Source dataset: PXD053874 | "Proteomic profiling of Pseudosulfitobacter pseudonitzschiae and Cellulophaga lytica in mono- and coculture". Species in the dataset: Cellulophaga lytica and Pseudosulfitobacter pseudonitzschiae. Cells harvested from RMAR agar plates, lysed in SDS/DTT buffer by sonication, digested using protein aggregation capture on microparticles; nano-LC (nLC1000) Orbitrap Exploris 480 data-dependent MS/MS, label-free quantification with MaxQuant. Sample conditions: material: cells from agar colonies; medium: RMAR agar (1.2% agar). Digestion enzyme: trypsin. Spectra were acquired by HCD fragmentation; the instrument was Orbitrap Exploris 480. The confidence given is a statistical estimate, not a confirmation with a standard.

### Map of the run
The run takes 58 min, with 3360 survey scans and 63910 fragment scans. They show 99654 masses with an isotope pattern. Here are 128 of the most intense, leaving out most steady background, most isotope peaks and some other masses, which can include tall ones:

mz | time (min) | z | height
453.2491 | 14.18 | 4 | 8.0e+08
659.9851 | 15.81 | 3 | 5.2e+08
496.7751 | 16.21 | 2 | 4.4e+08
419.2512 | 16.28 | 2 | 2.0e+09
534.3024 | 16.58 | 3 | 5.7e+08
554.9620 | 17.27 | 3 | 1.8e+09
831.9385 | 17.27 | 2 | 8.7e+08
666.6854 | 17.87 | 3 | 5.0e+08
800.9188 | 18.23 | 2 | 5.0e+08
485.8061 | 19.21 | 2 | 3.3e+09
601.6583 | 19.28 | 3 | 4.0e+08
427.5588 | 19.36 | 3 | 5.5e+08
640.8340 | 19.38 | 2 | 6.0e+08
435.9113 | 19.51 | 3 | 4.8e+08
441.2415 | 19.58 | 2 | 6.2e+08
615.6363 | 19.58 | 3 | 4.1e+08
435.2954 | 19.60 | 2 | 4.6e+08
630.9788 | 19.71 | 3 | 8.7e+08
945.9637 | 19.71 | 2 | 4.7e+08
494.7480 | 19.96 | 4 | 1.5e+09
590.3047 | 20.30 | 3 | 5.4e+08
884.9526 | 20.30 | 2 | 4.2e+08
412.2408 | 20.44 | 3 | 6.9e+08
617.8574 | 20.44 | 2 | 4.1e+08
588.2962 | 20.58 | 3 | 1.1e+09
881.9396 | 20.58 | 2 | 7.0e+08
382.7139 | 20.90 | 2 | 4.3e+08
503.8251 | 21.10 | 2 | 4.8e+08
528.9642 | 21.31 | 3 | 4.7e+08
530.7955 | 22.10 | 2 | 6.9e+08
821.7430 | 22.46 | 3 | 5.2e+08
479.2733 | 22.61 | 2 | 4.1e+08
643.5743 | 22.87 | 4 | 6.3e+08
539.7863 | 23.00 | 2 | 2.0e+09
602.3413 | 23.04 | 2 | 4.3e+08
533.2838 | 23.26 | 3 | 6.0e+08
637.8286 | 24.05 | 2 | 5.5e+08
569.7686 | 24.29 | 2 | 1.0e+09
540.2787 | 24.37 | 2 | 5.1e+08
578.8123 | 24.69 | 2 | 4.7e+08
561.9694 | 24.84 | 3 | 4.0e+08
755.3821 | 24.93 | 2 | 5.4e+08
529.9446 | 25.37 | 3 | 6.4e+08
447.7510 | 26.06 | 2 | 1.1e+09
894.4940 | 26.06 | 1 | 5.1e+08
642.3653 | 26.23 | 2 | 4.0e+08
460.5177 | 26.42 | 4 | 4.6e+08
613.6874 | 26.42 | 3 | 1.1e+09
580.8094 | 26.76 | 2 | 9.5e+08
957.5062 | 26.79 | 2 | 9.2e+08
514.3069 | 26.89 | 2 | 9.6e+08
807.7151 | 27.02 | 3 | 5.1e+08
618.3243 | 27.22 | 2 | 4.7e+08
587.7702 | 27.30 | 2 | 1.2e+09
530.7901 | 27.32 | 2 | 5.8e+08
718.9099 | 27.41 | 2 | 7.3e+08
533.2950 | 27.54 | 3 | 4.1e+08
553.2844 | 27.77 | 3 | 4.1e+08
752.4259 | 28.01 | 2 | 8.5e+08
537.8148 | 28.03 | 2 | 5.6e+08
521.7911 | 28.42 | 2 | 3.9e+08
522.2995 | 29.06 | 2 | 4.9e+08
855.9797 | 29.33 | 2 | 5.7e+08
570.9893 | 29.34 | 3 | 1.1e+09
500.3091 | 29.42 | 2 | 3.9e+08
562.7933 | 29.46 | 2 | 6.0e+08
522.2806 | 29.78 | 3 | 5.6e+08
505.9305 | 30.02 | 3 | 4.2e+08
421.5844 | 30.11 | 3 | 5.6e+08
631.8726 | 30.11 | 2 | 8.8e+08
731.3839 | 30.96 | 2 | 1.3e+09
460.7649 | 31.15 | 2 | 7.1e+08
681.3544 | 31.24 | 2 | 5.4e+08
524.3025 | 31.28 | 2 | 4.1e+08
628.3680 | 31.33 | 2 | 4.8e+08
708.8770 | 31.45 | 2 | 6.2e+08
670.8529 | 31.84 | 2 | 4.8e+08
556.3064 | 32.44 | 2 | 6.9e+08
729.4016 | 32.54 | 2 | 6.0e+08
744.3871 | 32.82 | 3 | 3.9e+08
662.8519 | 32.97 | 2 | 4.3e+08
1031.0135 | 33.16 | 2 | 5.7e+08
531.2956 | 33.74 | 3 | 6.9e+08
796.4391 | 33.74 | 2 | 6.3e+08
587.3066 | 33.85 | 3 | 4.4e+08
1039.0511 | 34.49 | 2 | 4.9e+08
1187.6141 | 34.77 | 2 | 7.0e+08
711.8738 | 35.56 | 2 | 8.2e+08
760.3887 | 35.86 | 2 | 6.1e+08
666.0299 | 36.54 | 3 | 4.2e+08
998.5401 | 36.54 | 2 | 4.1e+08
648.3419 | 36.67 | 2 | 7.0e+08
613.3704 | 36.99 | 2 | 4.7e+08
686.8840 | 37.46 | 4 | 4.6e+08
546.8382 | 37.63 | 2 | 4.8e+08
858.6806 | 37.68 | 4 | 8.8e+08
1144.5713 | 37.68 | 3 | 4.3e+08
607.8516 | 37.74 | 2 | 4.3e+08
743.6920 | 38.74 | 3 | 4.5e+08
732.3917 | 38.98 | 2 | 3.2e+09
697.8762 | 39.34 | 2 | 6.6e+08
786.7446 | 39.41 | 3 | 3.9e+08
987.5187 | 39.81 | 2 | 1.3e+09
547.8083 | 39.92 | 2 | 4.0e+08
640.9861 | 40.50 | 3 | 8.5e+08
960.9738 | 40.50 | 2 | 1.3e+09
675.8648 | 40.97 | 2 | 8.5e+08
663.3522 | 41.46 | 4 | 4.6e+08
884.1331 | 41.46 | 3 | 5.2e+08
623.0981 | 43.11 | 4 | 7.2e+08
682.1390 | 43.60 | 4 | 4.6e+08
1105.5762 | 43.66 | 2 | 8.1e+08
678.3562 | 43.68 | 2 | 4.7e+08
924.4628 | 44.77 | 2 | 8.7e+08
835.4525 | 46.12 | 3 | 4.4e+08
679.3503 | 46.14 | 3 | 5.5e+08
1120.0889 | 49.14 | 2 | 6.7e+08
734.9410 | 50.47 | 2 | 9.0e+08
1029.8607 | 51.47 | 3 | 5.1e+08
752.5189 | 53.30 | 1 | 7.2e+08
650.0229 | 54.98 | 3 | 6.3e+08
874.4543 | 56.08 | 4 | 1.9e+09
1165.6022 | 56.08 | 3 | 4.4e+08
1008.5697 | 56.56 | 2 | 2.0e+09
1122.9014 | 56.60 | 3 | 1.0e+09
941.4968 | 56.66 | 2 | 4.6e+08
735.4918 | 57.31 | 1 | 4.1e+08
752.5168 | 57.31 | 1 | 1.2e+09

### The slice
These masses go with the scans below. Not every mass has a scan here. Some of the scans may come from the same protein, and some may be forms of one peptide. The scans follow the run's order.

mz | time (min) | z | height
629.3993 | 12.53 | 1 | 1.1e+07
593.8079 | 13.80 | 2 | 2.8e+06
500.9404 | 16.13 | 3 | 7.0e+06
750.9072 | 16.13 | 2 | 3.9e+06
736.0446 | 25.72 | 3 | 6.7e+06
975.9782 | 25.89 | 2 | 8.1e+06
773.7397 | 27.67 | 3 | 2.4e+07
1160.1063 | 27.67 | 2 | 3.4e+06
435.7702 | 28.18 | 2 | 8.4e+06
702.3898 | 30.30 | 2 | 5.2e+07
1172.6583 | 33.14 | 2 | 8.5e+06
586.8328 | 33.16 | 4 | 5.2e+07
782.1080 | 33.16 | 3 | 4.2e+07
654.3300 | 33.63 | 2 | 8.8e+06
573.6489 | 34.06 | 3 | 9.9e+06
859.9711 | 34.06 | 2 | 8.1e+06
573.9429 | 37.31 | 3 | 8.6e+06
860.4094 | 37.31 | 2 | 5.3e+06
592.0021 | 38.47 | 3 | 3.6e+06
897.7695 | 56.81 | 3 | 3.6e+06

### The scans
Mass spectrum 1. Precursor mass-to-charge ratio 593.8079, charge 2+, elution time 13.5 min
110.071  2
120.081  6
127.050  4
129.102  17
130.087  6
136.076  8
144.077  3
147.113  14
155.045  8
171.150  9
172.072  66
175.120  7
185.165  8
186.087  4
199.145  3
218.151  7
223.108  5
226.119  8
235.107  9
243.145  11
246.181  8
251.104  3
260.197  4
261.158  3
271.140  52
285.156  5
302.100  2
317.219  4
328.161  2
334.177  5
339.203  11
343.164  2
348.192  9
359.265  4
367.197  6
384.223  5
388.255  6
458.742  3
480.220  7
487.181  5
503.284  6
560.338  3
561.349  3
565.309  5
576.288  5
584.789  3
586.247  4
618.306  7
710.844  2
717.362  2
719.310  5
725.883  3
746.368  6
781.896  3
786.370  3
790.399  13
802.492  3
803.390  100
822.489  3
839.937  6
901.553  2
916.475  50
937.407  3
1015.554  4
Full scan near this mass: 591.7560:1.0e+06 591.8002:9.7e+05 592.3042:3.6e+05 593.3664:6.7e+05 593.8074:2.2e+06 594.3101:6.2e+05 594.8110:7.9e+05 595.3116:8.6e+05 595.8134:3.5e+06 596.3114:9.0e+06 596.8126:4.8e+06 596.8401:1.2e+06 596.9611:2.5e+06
What each peak is: {"147.113": "y1", "218.151": "y2", "317.219": "y3", "388.255": "y4", "503.284": "y5", "618.306": "y6", "746.368": "y7", "803.390": "y8", "916.475": "y9", "458.742": "y9++", "172.072": "b2", "271.140": "b3", "384.223": "b4", "129.102": "y1-H2O", "130.087": "y1-NH3", "786.370": "y8-NH3", "155.045": "b2-NH3", "367.197": "b4-NH3", "144.077": "a2", "243.145": "a3", "186.087": "internal-GQ", "302.100": "internal-DDA"}
Match: GNVIGQDDAVAK (confident)

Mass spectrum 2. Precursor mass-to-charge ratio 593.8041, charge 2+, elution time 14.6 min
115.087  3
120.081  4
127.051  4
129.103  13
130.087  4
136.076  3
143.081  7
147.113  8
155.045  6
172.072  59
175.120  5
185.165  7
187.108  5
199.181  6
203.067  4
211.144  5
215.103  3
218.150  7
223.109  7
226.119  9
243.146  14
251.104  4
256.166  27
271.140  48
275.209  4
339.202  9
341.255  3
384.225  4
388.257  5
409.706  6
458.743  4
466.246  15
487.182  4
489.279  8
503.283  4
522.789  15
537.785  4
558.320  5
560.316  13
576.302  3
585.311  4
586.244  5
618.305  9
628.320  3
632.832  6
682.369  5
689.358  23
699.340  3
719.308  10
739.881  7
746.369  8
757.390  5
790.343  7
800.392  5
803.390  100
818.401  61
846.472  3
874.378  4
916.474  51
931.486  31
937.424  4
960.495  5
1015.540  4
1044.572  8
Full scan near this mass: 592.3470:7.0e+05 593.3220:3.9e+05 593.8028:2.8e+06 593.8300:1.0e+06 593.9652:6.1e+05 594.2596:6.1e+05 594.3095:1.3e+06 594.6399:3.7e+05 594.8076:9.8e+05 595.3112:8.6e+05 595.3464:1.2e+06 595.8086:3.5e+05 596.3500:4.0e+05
The same precursor as scan 1. The peaks in common include scan 1's y2, y4, y5, y6, y7, y8, y9 and y9++.
What each peak is: {"147.113": "y1", "218.150": "y2", "388.257": "y4", "503.283": "y5", "618.305": "y6", "746.369": "y7", "803.390": "y8", "916.474": "y9", "458.743": "y9++", "1015.540": "y10", "172.072": "b2", "271.140": "b3", "384.225": "b4", "129.103": "y1-H2O", "130.087": "y1-NH3", "155.045": "b2-NH3", "243.146": "a3"}
Match: GNVIGQDDAVAK (fairly confident)

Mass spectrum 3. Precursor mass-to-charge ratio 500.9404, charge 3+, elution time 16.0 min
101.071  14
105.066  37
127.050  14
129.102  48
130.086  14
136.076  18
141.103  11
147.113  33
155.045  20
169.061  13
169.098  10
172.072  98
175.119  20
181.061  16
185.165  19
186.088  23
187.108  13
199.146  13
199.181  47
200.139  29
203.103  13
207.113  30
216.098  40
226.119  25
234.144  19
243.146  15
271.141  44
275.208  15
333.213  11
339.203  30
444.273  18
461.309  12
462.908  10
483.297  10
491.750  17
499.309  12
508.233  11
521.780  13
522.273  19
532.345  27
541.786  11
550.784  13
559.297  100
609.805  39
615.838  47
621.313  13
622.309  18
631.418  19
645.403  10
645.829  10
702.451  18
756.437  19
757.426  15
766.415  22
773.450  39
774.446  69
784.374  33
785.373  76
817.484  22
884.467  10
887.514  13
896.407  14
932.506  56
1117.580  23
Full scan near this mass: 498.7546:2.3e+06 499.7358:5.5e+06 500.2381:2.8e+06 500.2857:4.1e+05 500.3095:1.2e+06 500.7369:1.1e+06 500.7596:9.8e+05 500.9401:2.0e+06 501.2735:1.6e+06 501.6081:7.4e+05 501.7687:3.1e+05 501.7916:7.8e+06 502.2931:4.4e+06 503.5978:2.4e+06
Compared with scan 1, this peptide measures about 314.20 Da heavier. Shared peaks include scan 1's b2, b3 and y1. Moved by the same mass: that scan's y2 to 532.345 (y5 here), y3 to 631.418 (y6 here), y4 to 702.451 (y7 here), y5 to 817.484 (y8 here), y6 to 932.506 (y9 here).
What each peak is: {"147.113": "y1", "234.144": "y2", "333.213": "y3", "461.309": "y4", "532.345": "y5", "631.418": "y6", "702.451": "y7", "817.484": "y8", "932.506": "y9", "1117.580": "y11", "559.297": "y11++", "615.838": "y12++", "172.072": "b2", "271.141": "b3", "129.102": "y1-H2O", "130.086": "y1-NH3", "521.780": "y10-H2O++", "522.273": "y10-NH3++", "550.784": "y11-NH3++", "155.045": "b2-NH3", "243.146": "a3", "101.071": "Imm-Q"}
Match: GNVIGQDDAVAKVSK (confident)

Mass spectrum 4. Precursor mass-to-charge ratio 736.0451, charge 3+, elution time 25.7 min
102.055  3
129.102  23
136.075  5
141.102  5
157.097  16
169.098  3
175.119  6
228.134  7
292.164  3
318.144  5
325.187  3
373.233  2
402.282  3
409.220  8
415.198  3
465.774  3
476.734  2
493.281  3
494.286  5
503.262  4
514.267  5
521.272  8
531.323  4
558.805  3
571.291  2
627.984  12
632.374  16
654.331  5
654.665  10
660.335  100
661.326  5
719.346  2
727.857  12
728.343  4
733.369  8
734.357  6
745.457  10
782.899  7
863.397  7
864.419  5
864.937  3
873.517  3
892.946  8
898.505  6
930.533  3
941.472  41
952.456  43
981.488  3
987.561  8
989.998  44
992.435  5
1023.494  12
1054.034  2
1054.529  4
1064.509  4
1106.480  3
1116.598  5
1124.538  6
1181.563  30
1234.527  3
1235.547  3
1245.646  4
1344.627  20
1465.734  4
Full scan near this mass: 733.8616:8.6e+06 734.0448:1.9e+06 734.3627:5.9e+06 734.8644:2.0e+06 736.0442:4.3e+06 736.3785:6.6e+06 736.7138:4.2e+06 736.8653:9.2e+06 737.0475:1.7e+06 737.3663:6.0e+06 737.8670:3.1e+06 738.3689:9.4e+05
What each peak is: {"175.119": "y1", "402.282": "y3", "531.323": "y4", "632.374": "y5", "745.457": "y6", "373.233": "y6++", "873.517": "y7", "930.533": "y8", "465.774": "y8++", "987.561": "y9", "494.286": "y9++", "1116.598": "y10", "558.805": "y10++", "1245.646": "y11", "1465.734": "y13", "733.369": "y13++", "782.899": "y14++", "892.946": "y16++", "941.472": "y17++", "989.998": "y18++", "660.335": "y18+++", "1054.034": "y20++", "157.097": "b2", "228.134": "b3", "325.187": "b4", "981.488": "y18-NH3++", "129.102": "a2", "141.102": "internal-AP-CO", "169.098": "internal-AP", "318.144": "internal-PGY", "415.198": "internal-PPGY", "514.267": "internal-PPGYV", "571.291": "internal-PPGYVG", "102.055": "Imm-E", "136.075": "Imm-Y", "1054.529": "y20++ 13C"}
Match: VGAPPGYVGYEEGGQLTEKVR (confident)

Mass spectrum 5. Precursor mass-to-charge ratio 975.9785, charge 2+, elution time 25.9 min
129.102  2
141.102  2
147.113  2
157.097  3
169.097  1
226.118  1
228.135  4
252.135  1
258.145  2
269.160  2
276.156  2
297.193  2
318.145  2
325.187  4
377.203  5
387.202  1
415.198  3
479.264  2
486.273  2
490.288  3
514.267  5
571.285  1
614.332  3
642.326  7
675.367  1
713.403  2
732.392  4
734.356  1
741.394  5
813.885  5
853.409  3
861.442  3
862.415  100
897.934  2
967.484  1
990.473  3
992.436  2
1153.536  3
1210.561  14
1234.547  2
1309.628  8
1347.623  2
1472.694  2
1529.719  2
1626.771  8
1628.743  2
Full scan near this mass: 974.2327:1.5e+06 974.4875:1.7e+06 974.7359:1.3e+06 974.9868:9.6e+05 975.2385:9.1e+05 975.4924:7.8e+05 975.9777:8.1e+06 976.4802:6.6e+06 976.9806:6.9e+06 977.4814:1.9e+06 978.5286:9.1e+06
Relative to scan 4, this peptide measures about 255.17 Da lighter. Recurring here: that scan's b2, b3 and b4. Moved by the same mass: that scan's y3 to 147.113 (y1 here), y4 to 276.156 (y2 here), y5 to 377.203 (y3 here), y6 to 490.288 (y4 here), y8 to 675.367 (y6 here).
What each peak is: {"147.113": "y1", "276.156": "y2", "377.203": "y3", "490.288": "y4", "675.367": "y6", "732.392": "y7", "990.473": "y9", "1153.536": "y10", "1210.561": "y11", "1309.628": "y12", "1472.694": "y13", "1529.719": "y14", "1626.771": "y15", "813.885": "y15++", "862.415": "y16++", "897.934": "y17++", "157.097": "b2", "228.135": "b3", "325.187": "b4", "479.264": "b6", "642.326": "b7", "741.394": "b8", "258.145": "y2-H2O", "853.409": "y16-H2O++", "129.102": "a2", "297.193": "a4", "614.332": "a7", "713.403": "a8", "141.102": "internal-AP-CO", "169.097": "internal-AP", "226.118": "internal-GAP", "252.135": "internal-PPG", "318.145": "internal-PGY", "415.198": "internal-PPGY", "514.267": "internal-PPGYV", "571.285": "internal-PPGYVG"}
Match: VGAPPGYVGYEEGGQLTEK (confident)

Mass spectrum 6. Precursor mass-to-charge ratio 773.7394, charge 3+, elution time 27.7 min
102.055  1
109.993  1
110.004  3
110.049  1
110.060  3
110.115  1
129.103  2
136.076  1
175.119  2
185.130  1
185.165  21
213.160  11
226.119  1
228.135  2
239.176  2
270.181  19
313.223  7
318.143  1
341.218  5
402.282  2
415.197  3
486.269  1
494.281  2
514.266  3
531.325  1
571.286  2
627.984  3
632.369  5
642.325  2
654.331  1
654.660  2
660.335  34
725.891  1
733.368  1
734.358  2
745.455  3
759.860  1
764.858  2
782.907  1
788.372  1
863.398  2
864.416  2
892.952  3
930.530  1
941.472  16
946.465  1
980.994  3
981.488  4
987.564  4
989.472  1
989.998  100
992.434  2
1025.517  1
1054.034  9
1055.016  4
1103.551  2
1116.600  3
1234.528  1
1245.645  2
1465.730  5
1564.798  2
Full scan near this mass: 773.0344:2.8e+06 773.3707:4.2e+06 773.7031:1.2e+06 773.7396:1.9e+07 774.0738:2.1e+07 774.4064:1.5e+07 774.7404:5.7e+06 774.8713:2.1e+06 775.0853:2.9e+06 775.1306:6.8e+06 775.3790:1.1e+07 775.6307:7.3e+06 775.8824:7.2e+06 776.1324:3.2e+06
Compared with scan 4, the neutral mass is about 113.08 Da heavier. Shared peaks include that scan's y11, y13, y13++, y14++, y16++, y17++, y18++ and y20++. Moved by the same mass: that scan's b2 to 270.181 (b3 here), b3 to 341.218 (b4 here).
What each peak is: {"175.119": "y1", "402.282": "y3", "531.325": "y4", "632.369": "y5", "745.455": "y6", "930.530": "y8", "987.564": "y9", "494.281": "y9++", "1116.600": "y10", "1245.645": "y11", "1465.730": "y13", "733.368": "y13++", "1564.798": "y14", "782.907": "y14++", "892.952": "y16++", "941.472": "y17++", "989.998": "y18++", "1025.517": "y19++", "1054.034": "y20++", "213.160": "b2", "270.181": "b3", "341.218": "b4", "980.994": "y18-H2O++", "981.488": "y18-NH3++", "185.165": "a2", "313.223": "a4", "226.119": "internal-GAP", "228.135": "internal-VGA", "318.143": "internal-PGY", "415.197": "internal-PPGY", "514.266": "internal-PPGYV", "571.286": "internal-PPGYVG", "102.055": "Imm-E", "136.076": "Imm-Y"}
Match: LVGAPPGYVGYEEGGQLTEKVR (confident)

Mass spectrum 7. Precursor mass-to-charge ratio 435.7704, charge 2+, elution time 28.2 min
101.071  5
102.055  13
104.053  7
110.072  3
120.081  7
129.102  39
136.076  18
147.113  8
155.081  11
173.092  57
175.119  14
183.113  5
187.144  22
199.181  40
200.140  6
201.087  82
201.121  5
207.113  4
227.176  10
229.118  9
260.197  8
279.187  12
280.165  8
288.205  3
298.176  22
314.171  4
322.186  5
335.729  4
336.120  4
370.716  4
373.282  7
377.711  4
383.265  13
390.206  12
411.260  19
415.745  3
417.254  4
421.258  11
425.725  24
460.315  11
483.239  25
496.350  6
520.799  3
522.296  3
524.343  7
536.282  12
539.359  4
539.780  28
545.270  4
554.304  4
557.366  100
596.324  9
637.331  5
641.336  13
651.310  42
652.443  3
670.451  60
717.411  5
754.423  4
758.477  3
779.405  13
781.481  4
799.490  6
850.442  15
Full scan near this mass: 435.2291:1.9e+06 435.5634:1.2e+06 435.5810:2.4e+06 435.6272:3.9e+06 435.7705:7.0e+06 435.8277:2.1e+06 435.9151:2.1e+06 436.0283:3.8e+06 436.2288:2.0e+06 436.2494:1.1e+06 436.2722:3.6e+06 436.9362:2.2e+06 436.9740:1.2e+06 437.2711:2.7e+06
What each peak is: {"147.113": "y1", "260.197": "y2", "373.282": "y3", "460.315": "y4", "557.366": "y5", "279.187": "y5++", "670.451": "y6", "335.729": "y6++", "799.490": "y7", "201.087": "b2", "314.171": "b3", "129.102": "y1-H2O", "539.359": "y5-H2O", "652.443": "y6-H2O", "781.481": "y7-H2O", "173.092": "a2", "280.165": "internal-LPS-H2O", "298.176": "internal-LPS", "411.260": "internal-LPSL", "102.055": "Imm-E"}
Match: AELPSLIK (confident)

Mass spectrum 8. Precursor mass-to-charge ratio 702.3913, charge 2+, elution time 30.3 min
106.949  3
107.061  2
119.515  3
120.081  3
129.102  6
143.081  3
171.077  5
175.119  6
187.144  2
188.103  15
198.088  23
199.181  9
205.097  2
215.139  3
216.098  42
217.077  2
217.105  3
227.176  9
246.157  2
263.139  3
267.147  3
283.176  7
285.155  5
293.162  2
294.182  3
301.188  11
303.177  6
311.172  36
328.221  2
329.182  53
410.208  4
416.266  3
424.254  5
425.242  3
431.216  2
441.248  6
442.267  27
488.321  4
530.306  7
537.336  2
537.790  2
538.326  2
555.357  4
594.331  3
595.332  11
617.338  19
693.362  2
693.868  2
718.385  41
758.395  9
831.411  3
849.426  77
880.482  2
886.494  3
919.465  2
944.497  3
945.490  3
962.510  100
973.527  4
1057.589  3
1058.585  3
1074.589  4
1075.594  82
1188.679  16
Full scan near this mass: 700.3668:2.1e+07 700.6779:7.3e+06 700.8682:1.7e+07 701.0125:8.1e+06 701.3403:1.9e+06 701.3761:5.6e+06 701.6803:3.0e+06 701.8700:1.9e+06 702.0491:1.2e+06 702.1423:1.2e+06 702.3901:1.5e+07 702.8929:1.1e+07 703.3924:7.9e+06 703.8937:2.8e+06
What each peak is: {"175.119": "y1", "246.157": "y2", "303.177": "y3", "416.266": "y4", "530.306": "y5", "617.338": "y6", "718.385": "y7", "849.426": "y8", "962.510": "y9", "1075.594": "y10", "1188.679": "y11", "216.098": "b2", "329.182": "b3", "442.267": "b4", "831.411": "y8-H2O", "944.497": "y9-H2O", "945.490": "y9-NH3", "1057.589": "y10-H2O", "198.088": "b2-H2O", "311.172": "b3-H2O", "424.254": "b4-H2O", "425.242": "b4-NH3", "537.336": "b5-H2O", "538.326": "b5-NH3", "188.103": "a2", "301.188": "a3", "693.868": "parent-NH3++", "187.144": "internal-TI-CO", "199.181": "internal-II-CO", "215.139": "internal-TI", "227.176": "internal-II", "285.155": "internal-NIG", "328.221": "internal-TII", "1058.585": "y10-H2O 13C"}
Match: NTIIIMTSNIGAR (confident)

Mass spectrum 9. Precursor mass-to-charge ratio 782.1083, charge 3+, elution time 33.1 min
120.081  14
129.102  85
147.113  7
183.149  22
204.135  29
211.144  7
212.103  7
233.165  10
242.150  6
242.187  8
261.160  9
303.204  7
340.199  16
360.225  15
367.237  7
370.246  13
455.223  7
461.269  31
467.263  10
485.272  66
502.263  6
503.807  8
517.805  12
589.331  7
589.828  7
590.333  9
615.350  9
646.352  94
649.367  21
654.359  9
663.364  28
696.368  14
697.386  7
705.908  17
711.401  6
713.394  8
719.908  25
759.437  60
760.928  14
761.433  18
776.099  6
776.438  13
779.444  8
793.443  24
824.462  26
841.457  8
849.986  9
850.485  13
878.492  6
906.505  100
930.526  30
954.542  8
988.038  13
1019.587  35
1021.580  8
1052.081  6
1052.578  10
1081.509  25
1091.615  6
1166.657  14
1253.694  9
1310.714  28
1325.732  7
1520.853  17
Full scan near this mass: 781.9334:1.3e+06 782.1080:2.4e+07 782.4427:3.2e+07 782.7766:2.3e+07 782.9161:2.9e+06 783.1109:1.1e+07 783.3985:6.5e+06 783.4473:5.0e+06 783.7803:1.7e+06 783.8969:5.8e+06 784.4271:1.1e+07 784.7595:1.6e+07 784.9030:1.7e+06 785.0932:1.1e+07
What each peak is: {"147.113": "y1", "204.135": "y2", "303.204": "y3", "360.225": "y4", "461.269": "y5", "589.331": "y6", "646.352": "y7", "759.437": "y8", "906.505": "y9", "1019.587": "y10", "1166.657": "y11", "1253.694": "y12", "1310.714": "y13", "1520.853": "y15", "760.928": "y15++", "930.526": "y18++", "988.038": "y19++", "1052.081": "y20++", "242.150": "b3", "370.246": "b4", "485.272": "b5", "696.368": "b7", "824.462": "b8", "517.805": "b10++", "1091.615": "b11", "589.828": "b12++", "1325.732": "b13", "663.364": "b13++", "719.908": "b14++", "793.443": "b15++", "849.986": "b16++", "878.492": "b17++", "129.102": "y1-H2O", "467.263": "b5-H2O", "654.359": "b13-H2O++", "711.401": "b14-NH3++", "776.099": "parent-H2O+++", "776.438": "parent-NH3+++", "183.149": "internal-PI-CO", "211.144": "internal-PI", "212.103": "internal-PN", "233.165": "internal-FI-CO", "242.187": "internal-LK", "261.160": "internal-FI", "340.199": "internal-PNK", "455.223": "internal-KDPN", "502.263": "internal-PIGSF", "615.350": "internal-PIGSFI", "120.081": "Imm-F", "590.333": "b12++ 13C", "761.433": "y15++ 13C", "850.485": "b16++ 13C", "1052.578": "y20++ 13C"}
Match: AGLKDPNKPIGSFIFLGQTGVGK (confident)

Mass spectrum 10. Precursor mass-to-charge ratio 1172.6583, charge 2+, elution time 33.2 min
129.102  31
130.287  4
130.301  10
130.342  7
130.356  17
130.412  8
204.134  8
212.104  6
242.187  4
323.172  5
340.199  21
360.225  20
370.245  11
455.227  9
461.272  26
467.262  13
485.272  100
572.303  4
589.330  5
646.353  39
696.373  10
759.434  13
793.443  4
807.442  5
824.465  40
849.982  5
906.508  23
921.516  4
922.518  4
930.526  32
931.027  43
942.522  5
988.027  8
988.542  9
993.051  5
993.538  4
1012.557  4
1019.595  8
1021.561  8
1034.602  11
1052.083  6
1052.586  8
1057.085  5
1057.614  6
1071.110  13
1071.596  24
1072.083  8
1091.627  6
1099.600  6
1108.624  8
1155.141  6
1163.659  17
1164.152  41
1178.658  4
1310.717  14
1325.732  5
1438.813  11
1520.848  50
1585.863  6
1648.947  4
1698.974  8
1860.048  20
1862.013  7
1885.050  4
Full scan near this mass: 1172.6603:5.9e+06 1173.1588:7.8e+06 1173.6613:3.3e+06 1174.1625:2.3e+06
Same neutral mass as scan 9, in a different charge state and at about the same time. Recurring here: scan 9's y8, y9, y10, y13, y15, y18++, y19++ and y20++.
What each peak is: {"204.134": "y2", "360.225": "y4", "461.272": "y5", "589.330": "y6", "646.353": "y7", "759.434": "y8", "906.508": "y9", "1019.595": "y10", "1310.717": "y13", "1520.848": "y15", "1648.947": "y16", "1860.048": "y18", "930.526": "y18++", "988.027": "y19++", "1052.083": "y20++", "1108.624": "y21++", "370.245": "b4", "485.272": "b5", "696.373": "b7", "824.465": "b8", "921.516": "b9", "1034.602": "b10", "1091.627": "b11", "1178.658": "b12", "1325.732": "b13", "1438.813": "b14", "1585.863": "b15", "793.443": "b15++", "1698.974": "b16", "849.982": "b16++", "942.522": "b18++", "993.051": "b19++", "1021.561": "b20++", "1071.110": "b21++", "1099.600": "b22++", "129.102": "y1-H2O", "572.303": "y6-NH3", "467.262": "b5-H2O", "807.442": "b8-NH3", "1012.557": "b20-H2O++", "1163.659": "parent-H2O++", "1164.152": "parent-NH3++", "212.104": "internal-PN", "242.187": "internal-LK", "340.199": "internal-PNK", "455.227": "internal-KDPN", "922.518": "b9 13C", "931.027": "y18++ 13C", "1052.586": "y20++ 13C"}
Match: AGLKDPNKPIGSFIFLGQTGVGK (confident)

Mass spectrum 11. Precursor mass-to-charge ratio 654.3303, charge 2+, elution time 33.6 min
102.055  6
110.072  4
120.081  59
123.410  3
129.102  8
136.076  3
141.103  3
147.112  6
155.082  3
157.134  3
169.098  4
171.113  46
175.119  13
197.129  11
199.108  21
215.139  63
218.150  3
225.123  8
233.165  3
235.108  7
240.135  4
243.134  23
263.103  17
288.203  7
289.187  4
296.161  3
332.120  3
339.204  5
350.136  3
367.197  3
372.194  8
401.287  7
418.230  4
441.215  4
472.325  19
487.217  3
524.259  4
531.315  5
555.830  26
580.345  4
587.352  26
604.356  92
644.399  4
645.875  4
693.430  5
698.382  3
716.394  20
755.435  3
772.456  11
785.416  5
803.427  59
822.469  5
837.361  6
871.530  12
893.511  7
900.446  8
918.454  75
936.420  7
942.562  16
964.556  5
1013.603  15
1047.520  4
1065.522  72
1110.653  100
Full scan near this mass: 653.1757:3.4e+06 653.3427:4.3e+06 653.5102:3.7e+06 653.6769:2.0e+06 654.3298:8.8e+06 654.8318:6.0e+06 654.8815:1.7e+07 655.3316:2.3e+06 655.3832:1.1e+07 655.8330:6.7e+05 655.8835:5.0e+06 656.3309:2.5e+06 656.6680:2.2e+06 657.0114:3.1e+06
What each peak is: {"175.119": "y1", "288.203": "y2", "401.287": "y3", "472.325": "y4", "587.352": "y5", "716.394": "y6", "803.427": "y7", "918.454": "y8", "1065.522": "y9", "243.134": "b2", "698.382": "y6-H2O", "785.416": "y7-H2O", "900.446": "y8-H2O", "1047.520": "y9-H2O", "524.259": "y9-H2O++", "225.123": "b2-H2O", "372.194": "b3-H2O", "487.217": "b4-H2O", "102.055": "a1", "215.139": "a2", "235.108": "internal-FD-CO", "263.103": "internal-FD", "350.136": "internal-FDS", "120.081": "Imm-F"}
Match: ELFDSEDALIR (confident)
Another precursor seems to contribute: TPPAAVQLLEAAK, 2+, precursor 654.88. Ions: y1 147.112, b2 199.108, y2 218.150, y3 289.187, b3 296.161, b4 367.197, y4 418.230, y5 531.315, y6 644.399, y7 772.456, y8 871.530, y9 942.562, y10 1013.603, y11 1110.653

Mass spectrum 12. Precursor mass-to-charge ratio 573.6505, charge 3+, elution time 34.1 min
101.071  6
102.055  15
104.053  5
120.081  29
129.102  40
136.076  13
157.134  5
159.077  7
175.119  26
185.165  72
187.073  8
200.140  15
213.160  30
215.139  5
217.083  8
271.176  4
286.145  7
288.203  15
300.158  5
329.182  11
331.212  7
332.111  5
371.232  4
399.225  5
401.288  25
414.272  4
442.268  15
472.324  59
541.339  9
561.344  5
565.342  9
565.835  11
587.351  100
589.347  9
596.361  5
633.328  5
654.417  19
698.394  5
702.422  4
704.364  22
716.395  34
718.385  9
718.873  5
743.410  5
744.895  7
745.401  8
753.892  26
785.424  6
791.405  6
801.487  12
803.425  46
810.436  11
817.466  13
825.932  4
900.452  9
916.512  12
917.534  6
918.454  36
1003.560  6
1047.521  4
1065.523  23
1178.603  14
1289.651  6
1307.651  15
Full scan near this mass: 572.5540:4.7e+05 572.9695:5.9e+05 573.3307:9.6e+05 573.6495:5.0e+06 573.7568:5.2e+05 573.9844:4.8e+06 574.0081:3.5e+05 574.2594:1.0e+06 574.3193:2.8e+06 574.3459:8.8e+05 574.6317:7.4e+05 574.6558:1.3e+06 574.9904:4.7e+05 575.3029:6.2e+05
Compared with scan 11, this peptide measures about 411.28 Da heavier. Shared peaks include that scan's y2, y3, y4, y5, y6, y7, y8 and y9. Shifted by that mass: that scan's b2 to 654.417 (b6 here).
What each peak is: {"175.119": "y1", "288.203": "y2", "401.288": "y3", "472.324": "y4", "587.351": "y5", "716.395": "y6", "803.425": "y7", "918.454": "y8", "1065.523": "y9", "1178.603": "y10", "1307.651": "y11", "753.892": "y13++", "810.436": "y14++", "213.160": "b2", "541.339": "b5", "654.417": "b6", "801.487": "b7", "916.512": "b8", "744.895": "y13-H2O++", "185.165": "a2", "159.077": "internal-DA-CO", "187.073": "internal-DA", "200.140": "internal-AK", "217.083": "internal-SE", "300.158": "internal-DAL", "329.182": "internal-AKE", "332.111": "internal-DSE", "371.232": "internal-KEL", "442.268": "internal-LAKE", "102.055": "Imm-E", "120.081": "Imm-F", "745.401": "y13-H2O++ 13C"}
Match: VLAKELFDSEDALIR (confident)

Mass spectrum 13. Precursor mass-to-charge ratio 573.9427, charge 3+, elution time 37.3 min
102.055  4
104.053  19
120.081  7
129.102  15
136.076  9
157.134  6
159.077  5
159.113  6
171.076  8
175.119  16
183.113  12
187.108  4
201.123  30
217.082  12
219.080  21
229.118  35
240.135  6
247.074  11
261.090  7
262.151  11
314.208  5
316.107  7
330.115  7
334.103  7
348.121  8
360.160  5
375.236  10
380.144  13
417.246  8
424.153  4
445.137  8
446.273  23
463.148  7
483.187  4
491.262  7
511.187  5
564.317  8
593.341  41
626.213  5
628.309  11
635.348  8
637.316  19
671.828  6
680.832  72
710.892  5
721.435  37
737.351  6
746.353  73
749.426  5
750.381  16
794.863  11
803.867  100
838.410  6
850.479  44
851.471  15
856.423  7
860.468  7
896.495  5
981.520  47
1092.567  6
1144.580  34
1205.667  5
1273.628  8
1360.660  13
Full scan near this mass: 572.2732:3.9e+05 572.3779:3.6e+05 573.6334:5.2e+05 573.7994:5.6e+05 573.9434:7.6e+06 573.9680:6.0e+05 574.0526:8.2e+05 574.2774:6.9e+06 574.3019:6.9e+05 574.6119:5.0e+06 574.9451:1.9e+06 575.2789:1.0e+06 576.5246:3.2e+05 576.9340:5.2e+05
What each peak is: {"175.119": "y1", "262.151": "y2", "375.236": "y3", "446.273": "y4", "593.341": "y5", "721.435": "y6", "850.479": "y7", "981.520": "y8", "491.262": "y8++", "1144.580": "y9", "1273.628": "y10", "637.316": "y10++", "1360.660": "y11", "680.832": "y11++", "746.353": "y12++", "803.867": "y13++", "229.118": "b2", "360.160": "b3", "628.309": "y10-H2O++", "671.828": "y11-H2O++", "737.351": "y12-H2O++", "794.863": "y13-H2O++", "201.123": "a2", "217.082": "internal-SE", "219.080": "internal-MS", "247.074": "internal-DM", "261.090": "internal-ME", "330.115": "internal-MSE-H2O", "348.121": "internal-MSE", "380.144": "internal-SEY", "424.153": "internal-EYM", "463.148": "internal-DMSE", "511.187": "internal-MSEY", "102.055": "Imm-E", "104.053": "Imm-M", "120.081": "Imm-F", "136.076": "Imm-Y"}
Match: IDMSEYMEKFAISR (confident)

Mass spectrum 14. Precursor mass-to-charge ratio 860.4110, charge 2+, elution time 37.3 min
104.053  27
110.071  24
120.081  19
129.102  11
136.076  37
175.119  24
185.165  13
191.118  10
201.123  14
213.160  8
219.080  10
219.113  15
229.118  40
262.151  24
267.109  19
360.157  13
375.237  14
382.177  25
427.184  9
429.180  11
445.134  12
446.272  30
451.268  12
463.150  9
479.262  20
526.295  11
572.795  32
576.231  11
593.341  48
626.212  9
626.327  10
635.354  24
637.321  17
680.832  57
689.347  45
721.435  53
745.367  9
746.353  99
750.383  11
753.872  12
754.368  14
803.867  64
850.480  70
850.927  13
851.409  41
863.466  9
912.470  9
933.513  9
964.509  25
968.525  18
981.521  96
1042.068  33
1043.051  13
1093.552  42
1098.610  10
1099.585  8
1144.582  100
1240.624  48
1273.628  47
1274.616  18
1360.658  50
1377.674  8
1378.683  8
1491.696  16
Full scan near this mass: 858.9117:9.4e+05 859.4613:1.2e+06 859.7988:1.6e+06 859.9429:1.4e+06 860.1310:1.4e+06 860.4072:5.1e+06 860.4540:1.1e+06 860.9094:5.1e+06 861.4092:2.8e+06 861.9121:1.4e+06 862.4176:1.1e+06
Same neutral mass as scan 13, at another charge and at about the same time. Recurring here: scan 13's y8, y9, y10, y10++, y11, y11++, y12++ and y13++.
What each peak is: {"175.119": "y1", "262.151": "y2", "375.237": "y3", "446.272": "y4", "593.341": "y5", "721.435": "y6", "850.480": "y7", "981.521": "y8", "1144.582": "y9", "572.795": "y9++", "1273.628": "y10", "637.321": "y10++", "1360.658": "y11", "680.832": "y11++", "1491.696": "y12", "746.353": "y12++", "803.867": "y13++", "229.118": "b2", "360.157": "b3", "576.231": "b5", "429.180": "b4-H2O", "201.123": "a2", "851.409": "parent-H2O++", "191.118": "internal-FA-CO", "219.080": "internal-MS", "219.113": "internal-FA", "463.150": "internal-DMSE", "104.053": "Imm-M", "120.081": "Imm-F", "136.076": "Imm-Y"}
Match: IDMSEYMEKFAISR (confident)

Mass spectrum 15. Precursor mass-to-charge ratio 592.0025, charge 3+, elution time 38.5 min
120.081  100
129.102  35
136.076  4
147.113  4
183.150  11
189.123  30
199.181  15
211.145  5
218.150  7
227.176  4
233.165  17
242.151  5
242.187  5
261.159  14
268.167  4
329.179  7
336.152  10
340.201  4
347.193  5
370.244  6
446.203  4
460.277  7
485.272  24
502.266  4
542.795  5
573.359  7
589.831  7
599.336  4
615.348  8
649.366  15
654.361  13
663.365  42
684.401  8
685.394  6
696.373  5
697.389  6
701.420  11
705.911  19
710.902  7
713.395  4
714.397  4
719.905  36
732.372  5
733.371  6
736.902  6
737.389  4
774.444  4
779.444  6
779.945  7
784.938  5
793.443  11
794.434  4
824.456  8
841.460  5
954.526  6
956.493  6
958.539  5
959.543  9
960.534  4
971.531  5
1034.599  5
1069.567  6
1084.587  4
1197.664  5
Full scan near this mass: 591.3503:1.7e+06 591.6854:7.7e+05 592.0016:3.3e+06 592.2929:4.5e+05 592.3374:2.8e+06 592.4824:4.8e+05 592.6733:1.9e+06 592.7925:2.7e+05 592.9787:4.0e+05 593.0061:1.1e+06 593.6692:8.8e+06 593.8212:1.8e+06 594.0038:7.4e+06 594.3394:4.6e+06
Compared with scan 10, the neutral mass is about 570.32 Da lighter. Shared peaks include that scan's b4, b5, b7, b8, b10 and b15++. Moved by the same mass: that scan's y8 to 189.123 (y2 here).
What each peak is: {"189.123": "y2", "242.151": "b3", "370.244": "b4", "485.272": "b5", "696.373": "b7", "824.456": "b8", "1034.599": "b10", "589.831": "b12++", "663.365": "b13++", "719.905": "b14++", "793.443": "b15++", "654.361": "b13-H2O++", "710.902": "b14-H2O++", "784.938": "b15-NH3++", "841.460": "b16-NH3++", "183.150": "internal-PI-CO", "211.145": "internal-PI", "233.165": "internal-FI-CO", "242.187": "internal-LK", "261.159": "internal-FI", "268.167": "internal-PIG", "340.201": "internal-PNK", "502.266": "internal-PIGSF", "615.348": "internal-PIGSFI", "120.081": "Imm-F"}
Match: AGLKDPNKPIGSFIFLG (confident)

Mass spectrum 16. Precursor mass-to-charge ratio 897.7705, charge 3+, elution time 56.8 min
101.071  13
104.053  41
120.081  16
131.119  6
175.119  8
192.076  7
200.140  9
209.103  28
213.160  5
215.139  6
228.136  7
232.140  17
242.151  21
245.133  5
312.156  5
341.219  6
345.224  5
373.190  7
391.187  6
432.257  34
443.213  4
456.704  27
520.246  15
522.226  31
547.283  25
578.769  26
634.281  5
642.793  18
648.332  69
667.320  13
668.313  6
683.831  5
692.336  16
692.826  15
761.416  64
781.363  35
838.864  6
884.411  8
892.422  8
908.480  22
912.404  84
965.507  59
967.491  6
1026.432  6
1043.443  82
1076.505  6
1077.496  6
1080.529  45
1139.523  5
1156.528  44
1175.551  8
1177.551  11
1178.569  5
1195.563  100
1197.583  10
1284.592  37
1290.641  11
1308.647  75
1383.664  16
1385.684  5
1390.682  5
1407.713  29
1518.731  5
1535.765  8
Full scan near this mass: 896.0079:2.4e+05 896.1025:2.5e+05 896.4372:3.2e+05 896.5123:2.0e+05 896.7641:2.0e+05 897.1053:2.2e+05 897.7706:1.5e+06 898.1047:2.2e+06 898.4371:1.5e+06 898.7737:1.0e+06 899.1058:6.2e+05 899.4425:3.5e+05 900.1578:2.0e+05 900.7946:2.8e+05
What each peak is: {"175.119": "y1", "232.140": "y2", "345.224": "y3", "432.257": "y4", "547.283": "y5", "648.332": "y6", "761.416": "y7", "908.480": "y8", "965.507": "y9", "1080.529": "y10", "1195.563": "y11", "1308.647": "y12", "1407.713": "y13", "1535.765": "y14", "209.103": "b2", "520.246": "b5", "667.320": "b6", "781.363": "b7", "391.187": "b7++", "912.404": "b8", "456.704": "b8++", "1043.443": "b9", "522.226": "b9++", "1156.528": "b10", "578.769": "b10++", "1284.592": "b11", "642.793": "b11++", "1383.664": "b12", "692.336": "b12++", "892.422": "b16++", "1177.551": "y11-H2O", "1290.641": "y12-H2O", "1390.682": "y13-NH3", "1518.731": "y14-NH3", "1026.432": "b9-NH3", "634.281": "b11-NH3++", "884.411": "a8", "200.140": "internal-QV-CO", "213.160": "internal-VL", "215.139": "internal-LT", "228.136": "internal-QV", "242.151": "internal-LQ", "245.133": "internal-ML", "312.156": "internal-PDV", "341.219": "internal-LQV", "373.190": "internal-MLQ", "443.213": "internal-VLDD", "101.071": "Imm-Q", "104.053": "Imm-M", "120.081": "Imm-F"}
Match: AHPDVFNMMLQVLDDGFLTDSLGR (confident)

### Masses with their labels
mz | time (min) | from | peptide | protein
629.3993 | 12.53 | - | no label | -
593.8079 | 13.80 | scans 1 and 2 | GNVIGQDDAVAK | ATPase AAA-2 domain protein (F0RHG4)
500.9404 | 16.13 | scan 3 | GNVIGQDDAVAKVSK | ATPase AAA-2 domain protein (F0RHG4)
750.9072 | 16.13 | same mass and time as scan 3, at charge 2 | GNVIGQDDAVAKVSK | ATPase AAA-2 domain protein (F0RHG4)
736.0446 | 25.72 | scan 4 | VGAPPGYVGYEEGGQLTEKVR | ATPase AAA-2 domain protein (F0RHG4)
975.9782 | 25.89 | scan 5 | VGAPPGYVGYEEGGQLTEK | ATPase AAA-2 domain protein (F0RHG4)
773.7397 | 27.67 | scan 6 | LVGAPPGYVGYEEGGQLTEKVR | ATPase AAA-2 domain protein (F0RHG4)
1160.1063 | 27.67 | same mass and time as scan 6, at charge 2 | LVGAPPGYVGYEEGGQLTEKVR | ATPase AAA-2 domain protein (F0RHG4)
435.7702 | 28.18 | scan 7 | AELPSLIK | ATPase AAA-2 domain protein (F0RHG4)
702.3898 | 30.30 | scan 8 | NTIIIMTSNIGAR | ATPase AAA-2 domain protein (F0RHG4)
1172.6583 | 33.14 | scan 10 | AGLKDPNKPIGSFIFLGQTGVGK | ATPase AAA-2 domain protein (F0RHG4)
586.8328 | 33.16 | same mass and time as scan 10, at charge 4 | AGLKDPNKPIGSFIFLGQTGVGK | ATPase AAA-2 domain protein (F0RHG4)
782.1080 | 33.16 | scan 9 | AGLKDPNKPIGSFIFLGQTGVGK | ATPase AAA-2 domain protein (F0RHG4)
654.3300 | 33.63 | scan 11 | ELFDSEDALIR | ATPase AAA-2 domain protein (F0RHG4)
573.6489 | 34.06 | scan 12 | VLAKELFDSEDALIR | ATPase AAA-2 domain protein (F0RHG4)
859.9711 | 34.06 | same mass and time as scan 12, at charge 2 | VLAKELFDSEDALIR | ATPase AAA-2 domain protein (F0RHG4)
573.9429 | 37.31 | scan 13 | IDMSEYMEKFAISR | ATPase AAA-2 domain protein (F0RHG4)
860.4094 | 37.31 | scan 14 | IDMSEYMEKFAISR | ATPase AAA-2 domain protein (F0RHG4)
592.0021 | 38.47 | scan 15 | AGLKDPNKPIGSFIFLG | ATPase AAA-2 domain protein (F0RHG4)
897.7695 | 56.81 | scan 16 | AHPDVFNMMLQVLDDGFLTDSLGR | ATPase AAA-2 domain protein (F0RHG4)

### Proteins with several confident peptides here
- Scans 1, 2, 3, 4, 5, 6, 7, 8, 9, 10, 11, 12, 13, 14, 15 and 16: 13 peptides of ATPase AAA-2 domain protein (Celly_2413, F0RHG4). These scans cover residues 532-554, 561-583, 589-639, 654-677 and 683-695 of its 850 residues.